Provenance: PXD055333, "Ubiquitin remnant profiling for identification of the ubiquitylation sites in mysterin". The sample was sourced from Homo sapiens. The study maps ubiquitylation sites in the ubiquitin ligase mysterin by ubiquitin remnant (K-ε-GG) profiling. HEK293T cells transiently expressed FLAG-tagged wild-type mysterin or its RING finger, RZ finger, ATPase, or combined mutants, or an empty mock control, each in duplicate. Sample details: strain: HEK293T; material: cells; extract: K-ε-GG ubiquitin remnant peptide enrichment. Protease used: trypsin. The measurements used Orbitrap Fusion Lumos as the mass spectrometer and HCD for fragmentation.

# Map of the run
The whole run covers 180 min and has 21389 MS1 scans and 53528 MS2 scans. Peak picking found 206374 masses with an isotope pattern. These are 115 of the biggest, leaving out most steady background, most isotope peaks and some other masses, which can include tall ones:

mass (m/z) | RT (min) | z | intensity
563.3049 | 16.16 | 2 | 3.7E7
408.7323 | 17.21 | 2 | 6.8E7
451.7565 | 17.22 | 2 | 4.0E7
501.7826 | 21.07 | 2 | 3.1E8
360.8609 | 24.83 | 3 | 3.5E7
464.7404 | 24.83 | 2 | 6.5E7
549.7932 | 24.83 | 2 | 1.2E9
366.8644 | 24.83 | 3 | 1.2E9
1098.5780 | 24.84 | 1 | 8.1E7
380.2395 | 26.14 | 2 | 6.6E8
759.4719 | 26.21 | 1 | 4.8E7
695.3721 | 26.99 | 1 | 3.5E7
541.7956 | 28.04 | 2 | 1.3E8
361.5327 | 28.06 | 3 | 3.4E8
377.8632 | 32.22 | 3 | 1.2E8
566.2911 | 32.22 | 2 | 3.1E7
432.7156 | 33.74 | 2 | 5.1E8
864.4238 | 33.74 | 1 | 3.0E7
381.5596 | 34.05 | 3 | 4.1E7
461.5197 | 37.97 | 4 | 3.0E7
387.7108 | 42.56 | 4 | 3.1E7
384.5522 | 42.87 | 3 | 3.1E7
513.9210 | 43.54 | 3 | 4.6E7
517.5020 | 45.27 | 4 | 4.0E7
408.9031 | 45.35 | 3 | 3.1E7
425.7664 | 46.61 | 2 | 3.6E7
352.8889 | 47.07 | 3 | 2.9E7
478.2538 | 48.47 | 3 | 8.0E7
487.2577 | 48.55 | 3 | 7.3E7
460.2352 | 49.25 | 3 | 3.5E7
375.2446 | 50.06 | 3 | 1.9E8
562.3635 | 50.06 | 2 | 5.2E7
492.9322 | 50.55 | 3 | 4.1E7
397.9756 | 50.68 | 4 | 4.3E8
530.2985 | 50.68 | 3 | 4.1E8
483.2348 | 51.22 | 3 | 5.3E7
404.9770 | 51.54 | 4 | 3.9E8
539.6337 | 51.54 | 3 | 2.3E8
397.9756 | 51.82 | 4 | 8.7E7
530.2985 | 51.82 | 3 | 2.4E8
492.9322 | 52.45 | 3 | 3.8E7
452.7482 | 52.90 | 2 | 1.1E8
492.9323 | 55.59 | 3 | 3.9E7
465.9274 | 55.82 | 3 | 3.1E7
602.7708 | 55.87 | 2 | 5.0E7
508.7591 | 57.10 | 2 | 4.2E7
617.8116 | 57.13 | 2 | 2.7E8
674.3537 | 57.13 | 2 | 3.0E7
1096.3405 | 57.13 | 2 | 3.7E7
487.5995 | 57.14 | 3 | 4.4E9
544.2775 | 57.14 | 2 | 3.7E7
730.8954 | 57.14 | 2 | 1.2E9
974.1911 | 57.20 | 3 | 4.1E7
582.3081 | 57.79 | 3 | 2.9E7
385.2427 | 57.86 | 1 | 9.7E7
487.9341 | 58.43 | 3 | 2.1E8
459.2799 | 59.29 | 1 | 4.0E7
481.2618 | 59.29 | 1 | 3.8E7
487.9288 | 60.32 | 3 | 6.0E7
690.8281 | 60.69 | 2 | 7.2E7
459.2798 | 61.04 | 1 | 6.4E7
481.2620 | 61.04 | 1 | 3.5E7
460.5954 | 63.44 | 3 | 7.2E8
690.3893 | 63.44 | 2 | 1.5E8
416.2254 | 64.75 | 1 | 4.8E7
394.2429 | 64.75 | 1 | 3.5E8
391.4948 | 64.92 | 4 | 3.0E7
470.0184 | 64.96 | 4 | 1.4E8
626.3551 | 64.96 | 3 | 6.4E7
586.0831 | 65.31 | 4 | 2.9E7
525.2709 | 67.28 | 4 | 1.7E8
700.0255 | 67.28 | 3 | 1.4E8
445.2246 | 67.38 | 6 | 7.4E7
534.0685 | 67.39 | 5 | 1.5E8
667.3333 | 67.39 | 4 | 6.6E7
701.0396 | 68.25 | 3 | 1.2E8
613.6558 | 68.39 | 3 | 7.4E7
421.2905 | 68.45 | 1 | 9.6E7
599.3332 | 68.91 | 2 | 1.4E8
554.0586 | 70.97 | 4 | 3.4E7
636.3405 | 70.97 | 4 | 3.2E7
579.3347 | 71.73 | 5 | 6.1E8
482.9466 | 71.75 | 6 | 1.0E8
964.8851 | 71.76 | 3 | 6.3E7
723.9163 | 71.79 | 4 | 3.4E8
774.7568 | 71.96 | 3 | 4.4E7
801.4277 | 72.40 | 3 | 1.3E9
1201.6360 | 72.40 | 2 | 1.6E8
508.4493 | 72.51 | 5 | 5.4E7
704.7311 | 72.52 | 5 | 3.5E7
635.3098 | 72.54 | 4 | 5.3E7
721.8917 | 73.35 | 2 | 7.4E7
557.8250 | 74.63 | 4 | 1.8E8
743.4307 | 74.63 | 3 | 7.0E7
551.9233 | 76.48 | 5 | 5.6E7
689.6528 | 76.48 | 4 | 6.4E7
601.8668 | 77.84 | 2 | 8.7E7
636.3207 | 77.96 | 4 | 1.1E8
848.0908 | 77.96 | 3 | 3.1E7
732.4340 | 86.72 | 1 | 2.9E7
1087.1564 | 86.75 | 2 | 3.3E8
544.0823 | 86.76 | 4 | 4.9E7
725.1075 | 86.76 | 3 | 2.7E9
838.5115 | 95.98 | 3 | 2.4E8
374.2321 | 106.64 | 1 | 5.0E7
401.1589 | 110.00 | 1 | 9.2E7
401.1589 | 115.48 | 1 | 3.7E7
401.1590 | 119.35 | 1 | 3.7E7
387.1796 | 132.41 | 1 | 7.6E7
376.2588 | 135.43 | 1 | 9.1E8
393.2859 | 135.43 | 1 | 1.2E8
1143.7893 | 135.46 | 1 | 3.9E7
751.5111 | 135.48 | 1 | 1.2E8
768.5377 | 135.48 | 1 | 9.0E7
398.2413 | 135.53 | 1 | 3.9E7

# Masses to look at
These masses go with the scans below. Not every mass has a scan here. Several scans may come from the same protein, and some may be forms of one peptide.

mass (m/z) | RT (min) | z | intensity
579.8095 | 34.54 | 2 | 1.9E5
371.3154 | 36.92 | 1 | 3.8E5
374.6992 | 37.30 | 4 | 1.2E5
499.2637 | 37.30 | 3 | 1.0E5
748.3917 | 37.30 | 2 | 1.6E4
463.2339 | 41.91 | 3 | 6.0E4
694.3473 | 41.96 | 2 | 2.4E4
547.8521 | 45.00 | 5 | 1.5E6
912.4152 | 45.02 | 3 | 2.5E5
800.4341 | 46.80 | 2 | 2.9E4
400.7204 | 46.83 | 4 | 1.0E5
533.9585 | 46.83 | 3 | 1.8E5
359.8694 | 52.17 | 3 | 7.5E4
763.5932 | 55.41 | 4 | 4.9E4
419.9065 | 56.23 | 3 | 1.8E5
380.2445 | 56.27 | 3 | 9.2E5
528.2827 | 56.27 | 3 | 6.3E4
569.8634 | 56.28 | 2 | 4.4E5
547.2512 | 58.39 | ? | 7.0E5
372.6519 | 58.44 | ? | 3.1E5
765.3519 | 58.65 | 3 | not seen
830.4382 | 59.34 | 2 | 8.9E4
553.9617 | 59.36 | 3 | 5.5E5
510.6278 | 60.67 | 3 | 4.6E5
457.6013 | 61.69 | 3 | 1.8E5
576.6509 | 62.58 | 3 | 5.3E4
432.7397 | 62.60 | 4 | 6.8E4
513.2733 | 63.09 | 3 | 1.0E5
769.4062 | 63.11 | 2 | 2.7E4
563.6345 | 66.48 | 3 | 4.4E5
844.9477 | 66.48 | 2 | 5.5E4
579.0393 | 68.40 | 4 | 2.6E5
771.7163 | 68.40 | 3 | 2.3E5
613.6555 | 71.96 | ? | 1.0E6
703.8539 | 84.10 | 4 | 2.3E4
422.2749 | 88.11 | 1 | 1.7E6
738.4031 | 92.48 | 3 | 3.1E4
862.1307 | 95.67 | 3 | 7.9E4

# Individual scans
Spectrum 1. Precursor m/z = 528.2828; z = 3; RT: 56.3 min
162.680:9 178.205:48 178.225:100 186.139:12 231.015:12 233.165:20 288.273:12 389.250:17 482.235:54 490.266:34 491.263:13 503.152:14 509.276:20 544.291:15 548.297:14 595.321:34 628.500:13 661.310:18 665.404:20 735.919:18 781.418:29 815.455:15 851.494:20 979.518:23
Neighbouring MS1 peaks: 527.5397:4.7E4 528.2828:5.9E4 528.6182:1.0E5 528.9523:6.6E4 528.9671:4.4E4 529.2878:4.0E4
Interpreted peaks: y4 482.235; y9^2 490.266; y5 595.321; y7 781.418; y9 979.518
Potential peptides:
#1 (pyro)-QK(gg)IHPTSVISGYR, 90%

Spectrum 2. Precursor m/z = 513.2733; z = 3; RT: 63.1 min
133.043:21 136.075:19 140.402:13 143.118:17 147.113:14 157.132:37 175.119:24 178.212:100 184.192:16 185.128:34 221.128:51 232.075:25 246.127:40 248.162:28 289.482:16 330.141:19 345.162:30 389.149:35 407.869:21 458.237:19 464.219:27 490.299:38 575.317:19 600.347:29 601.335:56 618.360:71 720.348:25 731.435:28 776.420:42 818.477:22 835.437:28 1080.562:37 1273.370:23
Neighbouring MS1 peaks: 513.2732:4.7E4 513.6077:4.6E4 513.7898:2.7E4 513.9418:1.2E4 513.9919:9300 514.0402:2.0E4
Interpreted peaks: y4 618.360; y4-17 601.335; y3 490.299; a2 157.132; y8 1080.562; internal-C(cam)LD 389.149; b2 185.128; b3 345.162; y4-18 600.347; y2 248.162; y5 731.435; internal-AC(cam) 232.075; b6 720.348; y6 818.477; imm C(cam) 133.043; b4 458.237; y1 147.113
Potential peptides:
#1 IAC(cam)LDFSLQK(gg)TK, 99%

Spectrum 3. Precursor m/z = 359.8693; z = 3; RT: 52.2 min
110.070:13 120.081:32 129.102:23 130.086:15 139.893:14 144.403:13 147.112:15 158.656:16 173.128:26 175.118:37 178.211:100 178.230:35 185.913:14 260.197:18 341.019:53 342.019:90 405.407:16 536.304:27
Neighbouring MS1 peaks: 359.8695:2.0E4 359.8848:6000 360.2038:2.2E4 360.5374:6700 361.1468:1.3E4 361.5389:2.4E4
Interpreted peaks: none
Potential peptides: unknown

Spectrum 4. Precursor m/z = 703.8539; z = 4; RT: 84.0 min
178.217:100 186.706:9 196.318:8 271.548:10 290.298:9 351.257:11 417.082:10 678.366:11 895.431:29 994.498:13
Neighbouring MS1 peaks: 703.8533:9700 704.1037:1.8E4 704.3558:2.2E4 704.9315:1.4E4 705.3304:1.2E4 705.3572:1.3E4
Interpreted peaks: y7 895.431; y8 994.498
Potential peptides:
#1 K(gg)LENLKSLDLFNC(cam)EVTNLNDYR, 35%
#2 KLENLK(gg)SLDLFNC(cam)EVTNLNDYR, 25%
The peaks do not settle the modification site.

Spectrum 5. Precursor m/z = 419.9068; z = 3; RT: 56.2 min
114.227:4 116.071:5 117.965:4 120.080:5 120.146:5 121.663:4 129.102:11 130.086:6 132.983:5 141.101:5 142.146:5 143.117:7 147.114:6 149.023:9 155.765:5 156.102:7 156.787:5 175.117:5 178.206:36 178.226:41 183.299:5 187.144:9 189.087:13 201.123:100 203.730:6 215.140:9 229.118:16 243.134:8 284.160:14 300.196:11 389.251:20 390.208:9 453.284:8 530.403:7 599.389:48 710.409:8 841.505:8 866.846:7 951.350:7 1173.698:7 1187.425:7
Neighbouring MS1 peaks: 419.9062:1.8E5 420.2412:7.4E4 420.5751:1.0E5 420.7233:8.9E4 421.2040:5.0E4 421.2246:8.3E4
Interpreted peaks: a2 201.123; y4 599.389; y2 389.251; b2 229.118; internal-ST 189.087; y4^2 300.196; y1-18 129.102; internal-TI-28 187.144; internal-TI 215.140; y6 841.505; internal-PLK(gg) 453.284; y5-18 710.409; internal-IE 243.134; y1-17 130.086; y1 147.114
Potential peptides:
#1 DLSTIEPLK(gg)K, 75%
#2 DISTLEPLK(gg)K, 25%
These differ only by I and L, which have the same mass.

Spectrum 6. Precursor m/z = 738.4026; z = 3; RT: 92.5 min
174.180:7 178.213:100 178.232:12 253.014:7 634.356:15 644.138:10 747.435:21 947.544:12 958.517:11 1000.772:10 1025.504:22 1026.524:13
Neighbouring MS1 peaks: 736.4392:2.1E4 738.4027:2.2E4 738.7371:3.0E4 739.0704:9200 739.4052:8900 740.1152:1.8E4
Interpreted peaks: b10 1025.504; y6 747.435; y5 634.356; y8 947.544; y17^2 958.517
Potential peptides:
#1 (ac)-AALTAEHFAALQSLLK(gg)ASSK, 90%

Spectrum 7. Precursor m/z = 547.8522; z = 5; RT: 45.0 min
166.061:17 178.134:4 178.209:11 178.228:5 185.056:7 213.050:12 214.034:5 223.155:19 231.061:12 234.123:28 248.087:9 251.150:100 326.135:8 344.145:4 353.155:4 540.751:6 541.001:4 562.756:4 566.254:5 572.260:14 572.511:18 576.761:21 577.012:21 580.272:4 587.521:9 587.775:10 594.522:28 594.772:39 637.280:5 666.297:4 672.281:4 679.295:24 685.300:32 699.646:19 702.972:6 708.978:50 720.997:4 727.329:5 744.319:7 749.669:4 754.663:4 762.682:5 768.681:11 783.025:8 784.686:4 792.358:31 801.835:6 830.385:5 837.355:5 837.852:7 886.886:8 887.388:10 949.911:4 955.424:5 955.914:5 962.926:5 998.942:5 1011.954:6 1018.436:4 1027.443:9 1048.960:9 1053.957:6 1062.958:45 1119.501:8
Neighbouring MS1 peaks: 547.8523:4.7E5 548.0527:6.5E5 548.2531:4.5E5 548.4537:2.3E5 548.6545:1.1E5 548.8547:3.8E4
Interpreted peaks: b2 251.150; b21^3 792.358; a2 223.155; y2-17 231.061; b20^3 768.681; y2 248.087; b17^2 1011.954; y17-18^2 955.914; internal-HSGA 353.155; b19^3 749.669; y3-17 344.145; internal-PESKDD 672.281
Potential peptides:
#1 LHPESKDDK(gg)HGSYEDAVHSGALND, 55%
#2 LHPESK(gg)DDKHGSYEDAVHSGALND, 35%
The peaks do not settle the modification site.

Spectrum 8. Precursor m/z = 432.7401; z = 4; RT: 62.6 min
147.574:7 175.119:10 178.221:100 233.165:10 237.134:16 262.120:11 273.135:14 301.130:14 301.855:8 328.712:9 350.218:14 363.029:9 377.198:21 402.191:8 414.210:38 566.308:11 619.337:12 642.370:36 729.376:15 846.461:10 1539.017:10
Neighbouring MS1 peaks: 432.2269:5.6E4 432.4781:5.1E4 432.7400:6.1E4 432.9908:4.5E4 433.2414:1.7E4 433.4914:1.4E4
Interpreted peaks: y3 377.198; b2 237.134; b3 350.218; y4 619.337; y6 846.461; y1 175.119
Potential peptides:
#1 VHILGSFQNIK(gg)MAR, 90%

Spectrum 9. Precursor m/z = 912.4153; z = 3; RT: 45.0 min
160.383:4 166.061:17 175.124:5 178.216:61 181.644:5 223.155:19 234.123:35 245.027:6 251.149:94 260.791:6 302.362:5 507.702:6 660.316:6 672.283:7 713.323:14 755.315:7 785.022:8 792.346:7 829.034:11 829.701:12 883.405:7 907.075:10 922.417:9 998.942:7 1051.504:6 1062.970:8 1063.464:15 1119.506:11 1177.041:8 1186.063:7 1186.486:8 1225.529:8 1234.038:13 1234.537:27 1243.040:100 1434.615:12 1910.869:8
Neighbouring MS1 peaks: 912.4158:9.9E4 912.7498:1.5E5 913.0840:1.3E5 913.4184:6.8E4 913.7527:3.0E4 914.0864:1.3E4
Interpreted peaks: y22^2 1243.040; b2 251.149; y22-17^2 1234.537; a2 223.155; y7 713.323; y22-18^2 1234.038; y14 1434.615; y22^3 829.034; b8 922.417; internal-PESKDD 672.283
Potential peptides:
#1 LHPESKDDK(gg)HGSYEDAVHSGALND, 45%
#2 LHPESK(gg)DDKHGSYEDAVHSGALND, 15%
The peaks do not settle the modification site.

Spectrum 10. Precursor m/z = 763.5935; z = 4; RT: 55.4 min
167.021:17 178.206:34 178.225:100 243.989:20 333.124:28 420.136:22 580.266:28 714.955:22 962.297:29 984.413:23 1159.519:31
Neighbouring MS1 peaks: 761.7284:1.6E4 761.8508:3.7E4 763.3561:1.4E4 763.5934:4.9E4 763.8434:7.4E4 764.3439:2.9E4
Interpreted peaks: y9 1159.519; y9^2 580.266; b3 333.124
Potential peptides:
#1 M(ox)GQAGSTISNSHAQPFDFPDDNQNSK(gg)K, 55%

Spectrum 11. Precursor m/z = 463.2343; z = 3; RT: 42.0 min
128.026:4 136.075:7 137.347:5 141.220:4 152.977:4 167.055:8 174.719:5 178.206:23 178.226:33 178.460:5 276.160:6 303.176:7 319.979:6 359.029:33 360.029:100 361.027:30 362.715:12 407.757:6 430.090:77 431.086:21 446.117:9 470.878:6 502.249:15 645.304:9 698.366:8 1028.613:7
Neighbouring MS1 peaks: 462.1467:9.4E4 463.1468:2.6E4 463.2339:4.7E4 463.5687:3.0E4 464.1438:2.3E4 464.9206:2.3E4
Interpreted peaks: y4 502.249; b4 645.304; y2 276.160
Potential peptides:
#1 K(gg)LC(cam)ELQPEEK, 90%

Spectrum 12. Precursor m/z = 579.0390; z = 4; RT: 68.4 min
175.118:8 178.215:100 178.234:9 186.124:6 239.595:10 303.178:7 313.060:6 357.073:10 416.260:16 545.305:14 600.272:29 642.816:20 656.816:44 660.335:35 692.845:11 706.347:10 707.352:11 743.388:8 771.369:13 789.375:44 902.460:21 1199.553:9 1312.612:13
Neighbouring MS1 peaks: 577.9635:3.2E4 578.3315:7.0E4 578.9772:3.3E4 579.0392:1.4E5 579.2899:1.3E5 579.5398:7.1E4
Interpreted peaks: b10^2 656.816; y6 789.375; y5 660.335; b9^2 600.272; y7 902.460; y3 416.260; y4 545.305; y6-18 771.369; b10 1312.612; b11^2 706.347; b9 1199.553; y1 175.118; b5 743.388; y2 303.178
Potential peptides:
#1 SK(gg)YIHPDDELVLEDELQR, 99%

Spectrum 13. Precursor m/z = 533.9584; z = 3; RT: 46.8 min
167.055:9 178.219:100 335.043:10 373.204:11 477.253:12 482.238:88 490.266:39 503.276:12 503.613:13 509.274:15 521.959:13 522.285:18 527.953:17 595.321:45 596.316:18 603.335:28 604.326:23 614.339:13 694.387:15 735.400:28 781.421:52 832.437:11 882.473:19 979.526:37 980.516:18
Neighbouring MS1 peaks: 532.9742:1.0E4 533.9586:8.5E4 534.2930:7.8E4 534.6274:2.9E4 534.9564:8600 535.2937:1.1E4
Compared with scan 1, this peptide measures about 17.03 Da heavier. Recurring here: scan 1's y4, y5, y7, y9 and y9^2.
Interpreted peaks: y4 482.238; y7 781.421; y5 595.321; y9^2 490.266; y9 979.526; b10^2 603.335; b4-17 604.326; y8 882.473; prec-18^3 527.953; y6 694.387; b8^2 503.276
Potential peptides:
#1 QK(gg)IHPTSVISGYR, 99%

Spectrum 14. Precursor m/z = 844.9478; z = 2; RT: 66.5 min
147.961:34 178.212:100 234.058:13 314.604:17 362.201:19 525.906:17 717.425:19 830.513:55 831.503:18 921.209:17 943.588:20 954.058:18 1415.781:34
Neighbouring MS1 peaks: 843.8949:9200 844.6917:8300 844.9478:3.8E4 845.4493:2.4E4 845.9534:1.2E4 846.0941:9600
Interpreted peaks: y6 830.513; y11 1415.781; y7 943.588; y5 717.425; y3 362.201
Potential peptides:
#1 IC(cam)DDELILIK(gg)NTK, 85%
#2 IC(cam)DDELILIKNTK(gg), 5%
The peaks do not settle the modification site.

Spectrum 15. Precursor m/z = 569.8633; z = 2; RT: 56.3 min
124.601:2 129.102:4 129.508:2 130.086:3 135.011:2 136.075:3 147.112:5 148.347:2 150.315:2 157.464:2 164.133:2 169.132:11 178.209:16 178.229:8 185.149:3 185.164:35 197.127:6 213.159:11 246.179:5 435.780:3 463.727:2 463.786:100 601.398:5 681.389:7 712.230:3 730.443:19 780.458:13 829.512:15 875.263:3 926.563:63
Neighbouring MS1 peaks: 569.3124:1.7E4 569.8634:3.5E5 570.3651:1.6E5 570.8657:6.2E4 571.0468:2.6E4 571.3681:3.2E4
Interpreted peaks: y7^2 463.786; y7 926.563; a2 185.164; y5 730.443; y6 829.512; b6 780.458; internal-PV-28 169.132; b2 213.159; internal-PVEK(gg)L 681.389; internal-PV 197.127; y2 246.179; y1 147.112; y4 601.398; y1-18 129.102; y1-17 130.086
Potential peptides:
#1 VIPVEK(gg)LVK, 99%

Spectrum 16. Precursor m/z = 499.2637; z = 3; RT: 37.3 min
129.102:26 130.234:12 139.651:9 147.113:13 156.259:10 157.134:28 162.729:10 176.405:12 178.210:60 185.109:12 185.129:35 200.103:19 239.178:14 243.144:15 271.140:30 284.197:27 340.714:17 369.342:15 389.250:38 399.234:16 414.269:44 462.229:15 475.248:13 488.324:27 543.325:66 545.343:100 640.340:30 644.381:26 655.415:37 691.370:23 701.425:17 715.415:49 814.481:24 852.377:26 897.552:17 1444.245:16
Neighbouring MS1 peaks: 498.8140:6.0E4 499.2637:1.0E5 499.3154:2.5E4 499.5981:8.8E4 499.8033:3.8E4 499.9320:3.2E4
Interpreted peaks: y4 545.343; y2 389.250; y11-17^2 640.340; y3 488.324; b8 852.377; y1-18 129.102; b2 200.103; y6 701.425; internal-GVK(gg) 399.234; y1 147.113
Potential peptides:
#1 AQQHWGSGVGVK(gg)K, 99%

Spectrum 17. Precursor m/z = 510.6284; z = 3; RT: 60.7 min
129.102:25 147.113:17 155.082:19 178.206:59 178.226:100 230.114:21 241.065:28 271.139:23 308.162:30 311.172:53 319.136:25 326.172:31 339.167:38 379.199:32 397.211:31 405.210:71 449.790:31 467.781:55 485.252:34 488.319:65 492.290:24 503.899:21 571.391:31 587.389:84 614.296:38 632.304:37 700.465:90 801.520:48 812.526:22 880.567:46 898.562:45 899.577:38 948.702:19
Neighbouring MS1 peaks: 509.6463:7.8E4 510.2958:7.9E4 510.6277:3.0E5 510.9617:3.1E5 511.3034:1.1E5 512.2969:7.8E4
Interpreted peaks: y5 700.465; y4 587.389; y3 488.319; y6 801.520; y7-18 880.567; y7 898.562; b4-17 339.167; b6-18 614.296; b6 632.304; b5-18 485.252; y7^2 449.790; y1-18 129.102; y1 147.113
Potential peptides:
#1 QAGVFEPTIVK(gg)VK, 99%

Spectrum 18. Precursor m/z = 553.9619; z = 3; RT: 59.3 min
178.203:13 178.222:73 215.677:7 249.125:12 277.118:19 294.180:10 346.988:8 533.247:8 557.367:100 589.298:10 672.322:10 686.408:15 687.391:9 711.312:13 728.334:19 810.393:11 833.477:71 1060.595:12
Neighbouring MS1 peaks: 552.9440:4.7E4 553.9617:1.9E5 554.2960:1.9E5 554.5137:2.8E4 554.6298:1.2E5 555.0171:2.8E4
Interpreted peaks: y5 557.367; y7 833.477; internal-FE 277.118; b6 728.334; y6 686.408; b6-17 711.312; internal-FE-28 249.125; y10 1060.595
Potential peptides:
#1 DNK(gg)QAGVFEPTIVK, 90%

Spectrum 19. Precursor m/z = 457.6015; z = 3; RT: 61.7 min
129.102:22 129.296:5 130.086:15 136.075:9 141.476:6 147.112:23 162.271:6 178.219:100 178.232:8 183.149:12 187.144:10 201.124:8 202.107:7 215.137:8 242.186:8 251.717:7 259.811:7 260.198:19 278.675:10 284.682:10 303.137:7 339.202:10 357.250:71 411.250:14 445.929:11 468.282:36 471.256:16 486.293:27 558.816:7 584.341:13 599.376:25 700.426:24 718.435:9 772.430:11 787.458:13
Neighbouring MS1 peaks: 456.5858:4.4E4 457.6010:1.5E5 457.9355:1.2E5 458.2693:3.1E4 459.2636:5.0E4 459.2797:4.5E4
Interpreted peaks: y3 357.250; y4-18 468.282; y4 486.293; y5 599.376; y6 700.426; y1 147.112; y1-18 129.102; y2 260.198; b3 471.256; y1-17 130.086; b4 584.341; y7 787.458; b2-17 339.202; internal-LS 201.124; y2-18 242.186
Potential peptides:
#1 IK(gg)DLSTIEPLK, 75%
#2 LK(gg)DISTLEPLK, 25%
These differ only by I and L, which have the same mass.

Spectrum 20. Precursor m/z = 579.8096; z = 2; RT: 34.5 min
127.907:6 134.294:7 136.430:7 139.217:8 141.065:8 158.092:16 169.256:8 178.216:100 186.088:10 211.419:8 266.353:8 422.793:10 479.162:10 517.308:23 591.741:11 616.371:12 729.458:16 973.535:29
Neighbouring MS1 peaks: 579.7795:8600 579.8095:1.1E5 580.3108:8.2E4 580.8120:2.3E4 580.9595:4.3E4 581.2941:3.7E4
Interpreted peaks: y7 973.535; y3 517.308; a2 158.092; y5 729.458; y4 616.371; b2 186.088
Potential peptides:
#1 NADELVK(gg)QK, 75%
#2 NADELVKQK(gg), 25%
The peaks do not settle the modification site.

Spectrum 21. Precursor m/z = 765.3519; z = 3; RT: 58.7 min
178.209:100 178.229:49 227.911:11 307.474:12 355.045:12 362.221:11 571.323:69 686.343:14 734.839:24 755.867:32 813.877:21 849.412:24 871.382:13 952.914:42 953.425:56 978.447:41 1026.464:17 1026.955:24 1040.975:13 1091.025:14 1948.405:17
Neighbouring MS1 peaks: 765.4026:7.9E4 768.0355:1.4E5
Interpreted peaks: y5 571.323; y16^2 952.914; y8 978.447; y7 849.412; y14^2 813.877; y17^2 1026.464; y6 686.343; y15^2 871.382; a2 362.221
Potential peptides:
#1 K(gg)FYDANYDGKEYDPVEAR, 90%

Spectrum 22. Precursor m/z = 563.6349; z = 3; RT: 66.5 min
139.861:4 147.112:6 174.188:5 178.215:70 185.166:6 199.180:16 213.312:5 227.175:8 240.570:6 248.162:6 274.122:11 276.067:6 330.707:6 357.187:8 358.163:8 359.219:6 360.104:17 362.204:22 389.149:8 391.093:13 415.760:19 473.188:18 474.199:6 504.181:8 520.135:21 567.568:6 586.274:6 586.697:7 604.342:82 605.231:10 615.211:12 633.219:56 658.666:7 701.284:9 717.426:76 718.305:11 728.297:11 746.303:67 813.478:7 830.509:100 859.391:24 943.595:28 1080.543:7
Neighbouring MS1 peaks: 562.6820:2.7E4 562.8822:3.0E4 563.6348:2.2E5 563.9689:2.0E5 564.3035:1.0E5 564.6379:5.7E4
Same neutral mass as scan 14, in a different charge state and at about the same time. Shared peaks include scan 14's y3, y5, y6 and y7.
Interpreted peaks: y6 830.509; y4 604.342; y5 717.426; b6 746.303; b5 633.219; y7 943.595; b7 859.391; y3 362.204; internal-C(cam)DDE 520.135; y6^2 415.760; internal-DDEL 473.188; internal-DDE 360.104; internal-LI-28 199.180; internal-C(cam)DD 391.093; b5-18 615.211; b2 274.122; a6 718.305; b6-18 728.297; internal-K(gg)N 357.187; b3 389.149; b4 504.181; internal-DEL 358.163; internal-LI 227.175; y6-17 813.478; internal-C(cam)D 276.067; y2 248.162; y5^2 359.219; y1 147.112
Potential peptides:
#1 IC(cam)DDELILIK(gg)NTK, 99%

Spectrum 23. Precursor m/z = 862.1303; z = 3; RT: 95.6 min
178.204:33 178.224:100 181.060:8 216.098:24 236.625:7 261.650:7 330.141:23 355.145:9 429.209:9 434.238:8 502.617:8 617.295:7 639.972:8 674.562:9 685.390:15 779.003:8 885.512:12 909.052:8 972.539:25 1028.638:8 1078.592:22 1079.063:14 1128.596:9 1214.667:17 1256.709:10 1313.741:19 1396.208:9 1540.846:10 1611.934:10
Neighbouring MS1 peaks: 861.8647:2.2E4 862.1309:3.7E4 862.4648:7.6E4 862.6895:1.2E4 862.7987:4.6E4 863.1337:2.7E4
Interpreted peaks: y10 972.539; b2 216.098; b3 330.141; y21^2 1078.592; y12 1313.741; y11 1214.667; y7 685.390; y9 885.512; b4 429.209
Potential peptides:
#1 SQNVMAAASIANIVK(gg)SSLGPVGLDK, 90%

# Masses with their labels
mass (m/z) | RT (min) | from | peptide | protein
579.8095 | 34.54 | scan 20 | NADELVK(gg)QK (site uncertain) | TCP1
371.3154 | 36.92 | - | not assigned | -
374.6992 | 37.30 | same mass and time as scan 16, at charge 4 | AQQHWGSGVGVK(gg)K | POLD2
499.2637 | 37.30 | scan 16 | AQQHWGSGVGVK(gg)K | POLD2
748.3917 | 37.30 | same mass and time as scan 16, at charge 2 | AQQHWGSGVGVK(gg)K | POLD2
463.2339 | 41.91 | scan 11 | K(gg)LC(cam)ELQPEEK | POLD2
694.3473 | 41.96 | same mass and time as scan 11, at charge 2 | K(gg)LC(cam)ELQPEEK | POLD2
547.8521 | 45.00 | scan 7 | LHPESKDDK(gg)HGSYEDAVHSGALND (site uncertain) | TCP1
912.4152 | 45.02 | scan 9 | LHPESKDDK(gg)HGSYEDAVHSGALND (only a guess) | TCP1, if the peptide is right
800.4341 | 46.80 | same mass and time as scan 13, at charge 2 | QK(gg)IHPTSVISGYR | TCP1
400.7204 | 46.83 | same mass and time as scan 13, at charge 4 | QK(gg)IHPTSVISGYR | TCP1
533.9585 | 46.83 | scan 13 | QK(gg)IHPTSVISGYR | TCP1
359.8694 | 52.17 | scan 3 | not assigned | -
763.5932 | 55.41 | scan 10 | M(ox)GQAGSTISNSHAQPFDFPDDNQNSK(gg)K (uncertain) | GJA1, if the peptide is right
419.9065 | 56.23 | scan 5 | DLSTIEPLK(gg)K (I or L uncertain) | ANP32A (or a close relative)
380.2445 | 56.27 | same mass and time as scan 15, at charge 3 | VIPVEK(gg)LVK | MAPRE2
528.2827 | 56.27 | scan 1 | (pyro)-QK(gg)IHPTSVISGYR | TCP1
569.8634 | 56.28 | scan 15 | VIPVEK(gg)LVK | MAPRE2
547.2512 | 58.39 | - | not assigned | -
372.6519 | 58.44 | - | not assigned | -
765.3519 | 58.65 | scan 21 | K(gg)FYDANYDGKEYDPVEAR | MAPRE2
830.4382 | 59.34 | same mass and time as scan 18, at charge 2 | DNK(gg)QAGVFEPTIVK | TCP1
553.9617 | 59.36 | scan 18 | DNK(gg)QAGVFEPTIVK | TCP1
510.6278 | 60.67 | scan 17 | QAGVFEPTIVK(gg)VK | TCP1
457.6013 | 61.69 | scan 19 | IK(gg)DLSTIEPLK (I or L uncertain) | ANP32A (or a close relative)
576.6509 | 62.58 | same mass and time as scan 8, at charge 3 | VHILGSFQNIK(gg)MAR | PNO1
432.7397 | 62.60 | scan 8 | VHILGSFQNIK(gg)MAR | PNO1
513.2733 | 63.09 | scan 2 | IAC(cam)LDFSLQK(gg)TK | TCP1
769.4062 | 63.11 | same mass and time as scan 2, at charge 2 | IAC(cam)LDFSLQK(gg)TK | TCP1
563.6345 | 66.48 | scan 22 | IC(cam)DDELILIK(gg)NTK | TCP1
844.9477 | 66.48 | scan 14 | IC(cam)DDELILIK(gg)NTK (site uncertain) | TCP1
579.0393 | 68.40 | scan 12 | SK(gg)YIHPDDELVLEDELQR | POLD2
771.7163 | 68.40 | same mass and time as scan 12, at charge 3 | SK(gg)YIHPDDELVLEDELQR | POLD2
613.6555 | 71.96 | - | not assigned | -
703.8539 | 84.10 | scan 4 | K(gg)LENLKSLDLFNC(cam)EVTNLNDYR (only a guess) | ANP32A, if the peptide is right
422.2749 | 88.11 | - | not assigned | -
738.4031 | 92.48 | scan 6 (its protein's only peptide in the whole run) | (ac)-AALTAEHFAALQSLLK(gg)ASSK | COMMD9 (rests on one peptide)
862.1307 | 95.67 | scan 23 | SQNVMAAASIANIVK(gg)SSLGPVGLDK | TCP1

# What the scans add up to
- Scans 1, 2, 7, 13, 14, 17, 18, 20, 22 and 23: 8 peptides of T-complex protein 1 subunit alpha (TCP1, P17987). These scans cover residues 19-43, 103-122, 234-245, 356-368, 497-512 and 533-556 of its 556 residues. Scan 9 may belong here too.
- Scans 5 and 19: 2 peptides of Acidic leucine-rich nuclear phosphoprotein 32 family member A (ANP32A, P39687). These scans cover residues 100-111 of its 249 residues. Each could also come from a close relative. Scan 4 may belong here too.
- Scans 11, 12 and 16: 3 peptides of DNA polymerase delta subunit 2 (POLD2, P49005). These scans cover residues 69-90 and 124-141 of its 469 residues.
- Scans 15 and 21: 2 peptides of Microtubule-associated protein RP/EB family member 2 (MAPRE2, Q15555). These scans cover residues 133-141 and 156-173 of its 327 residues.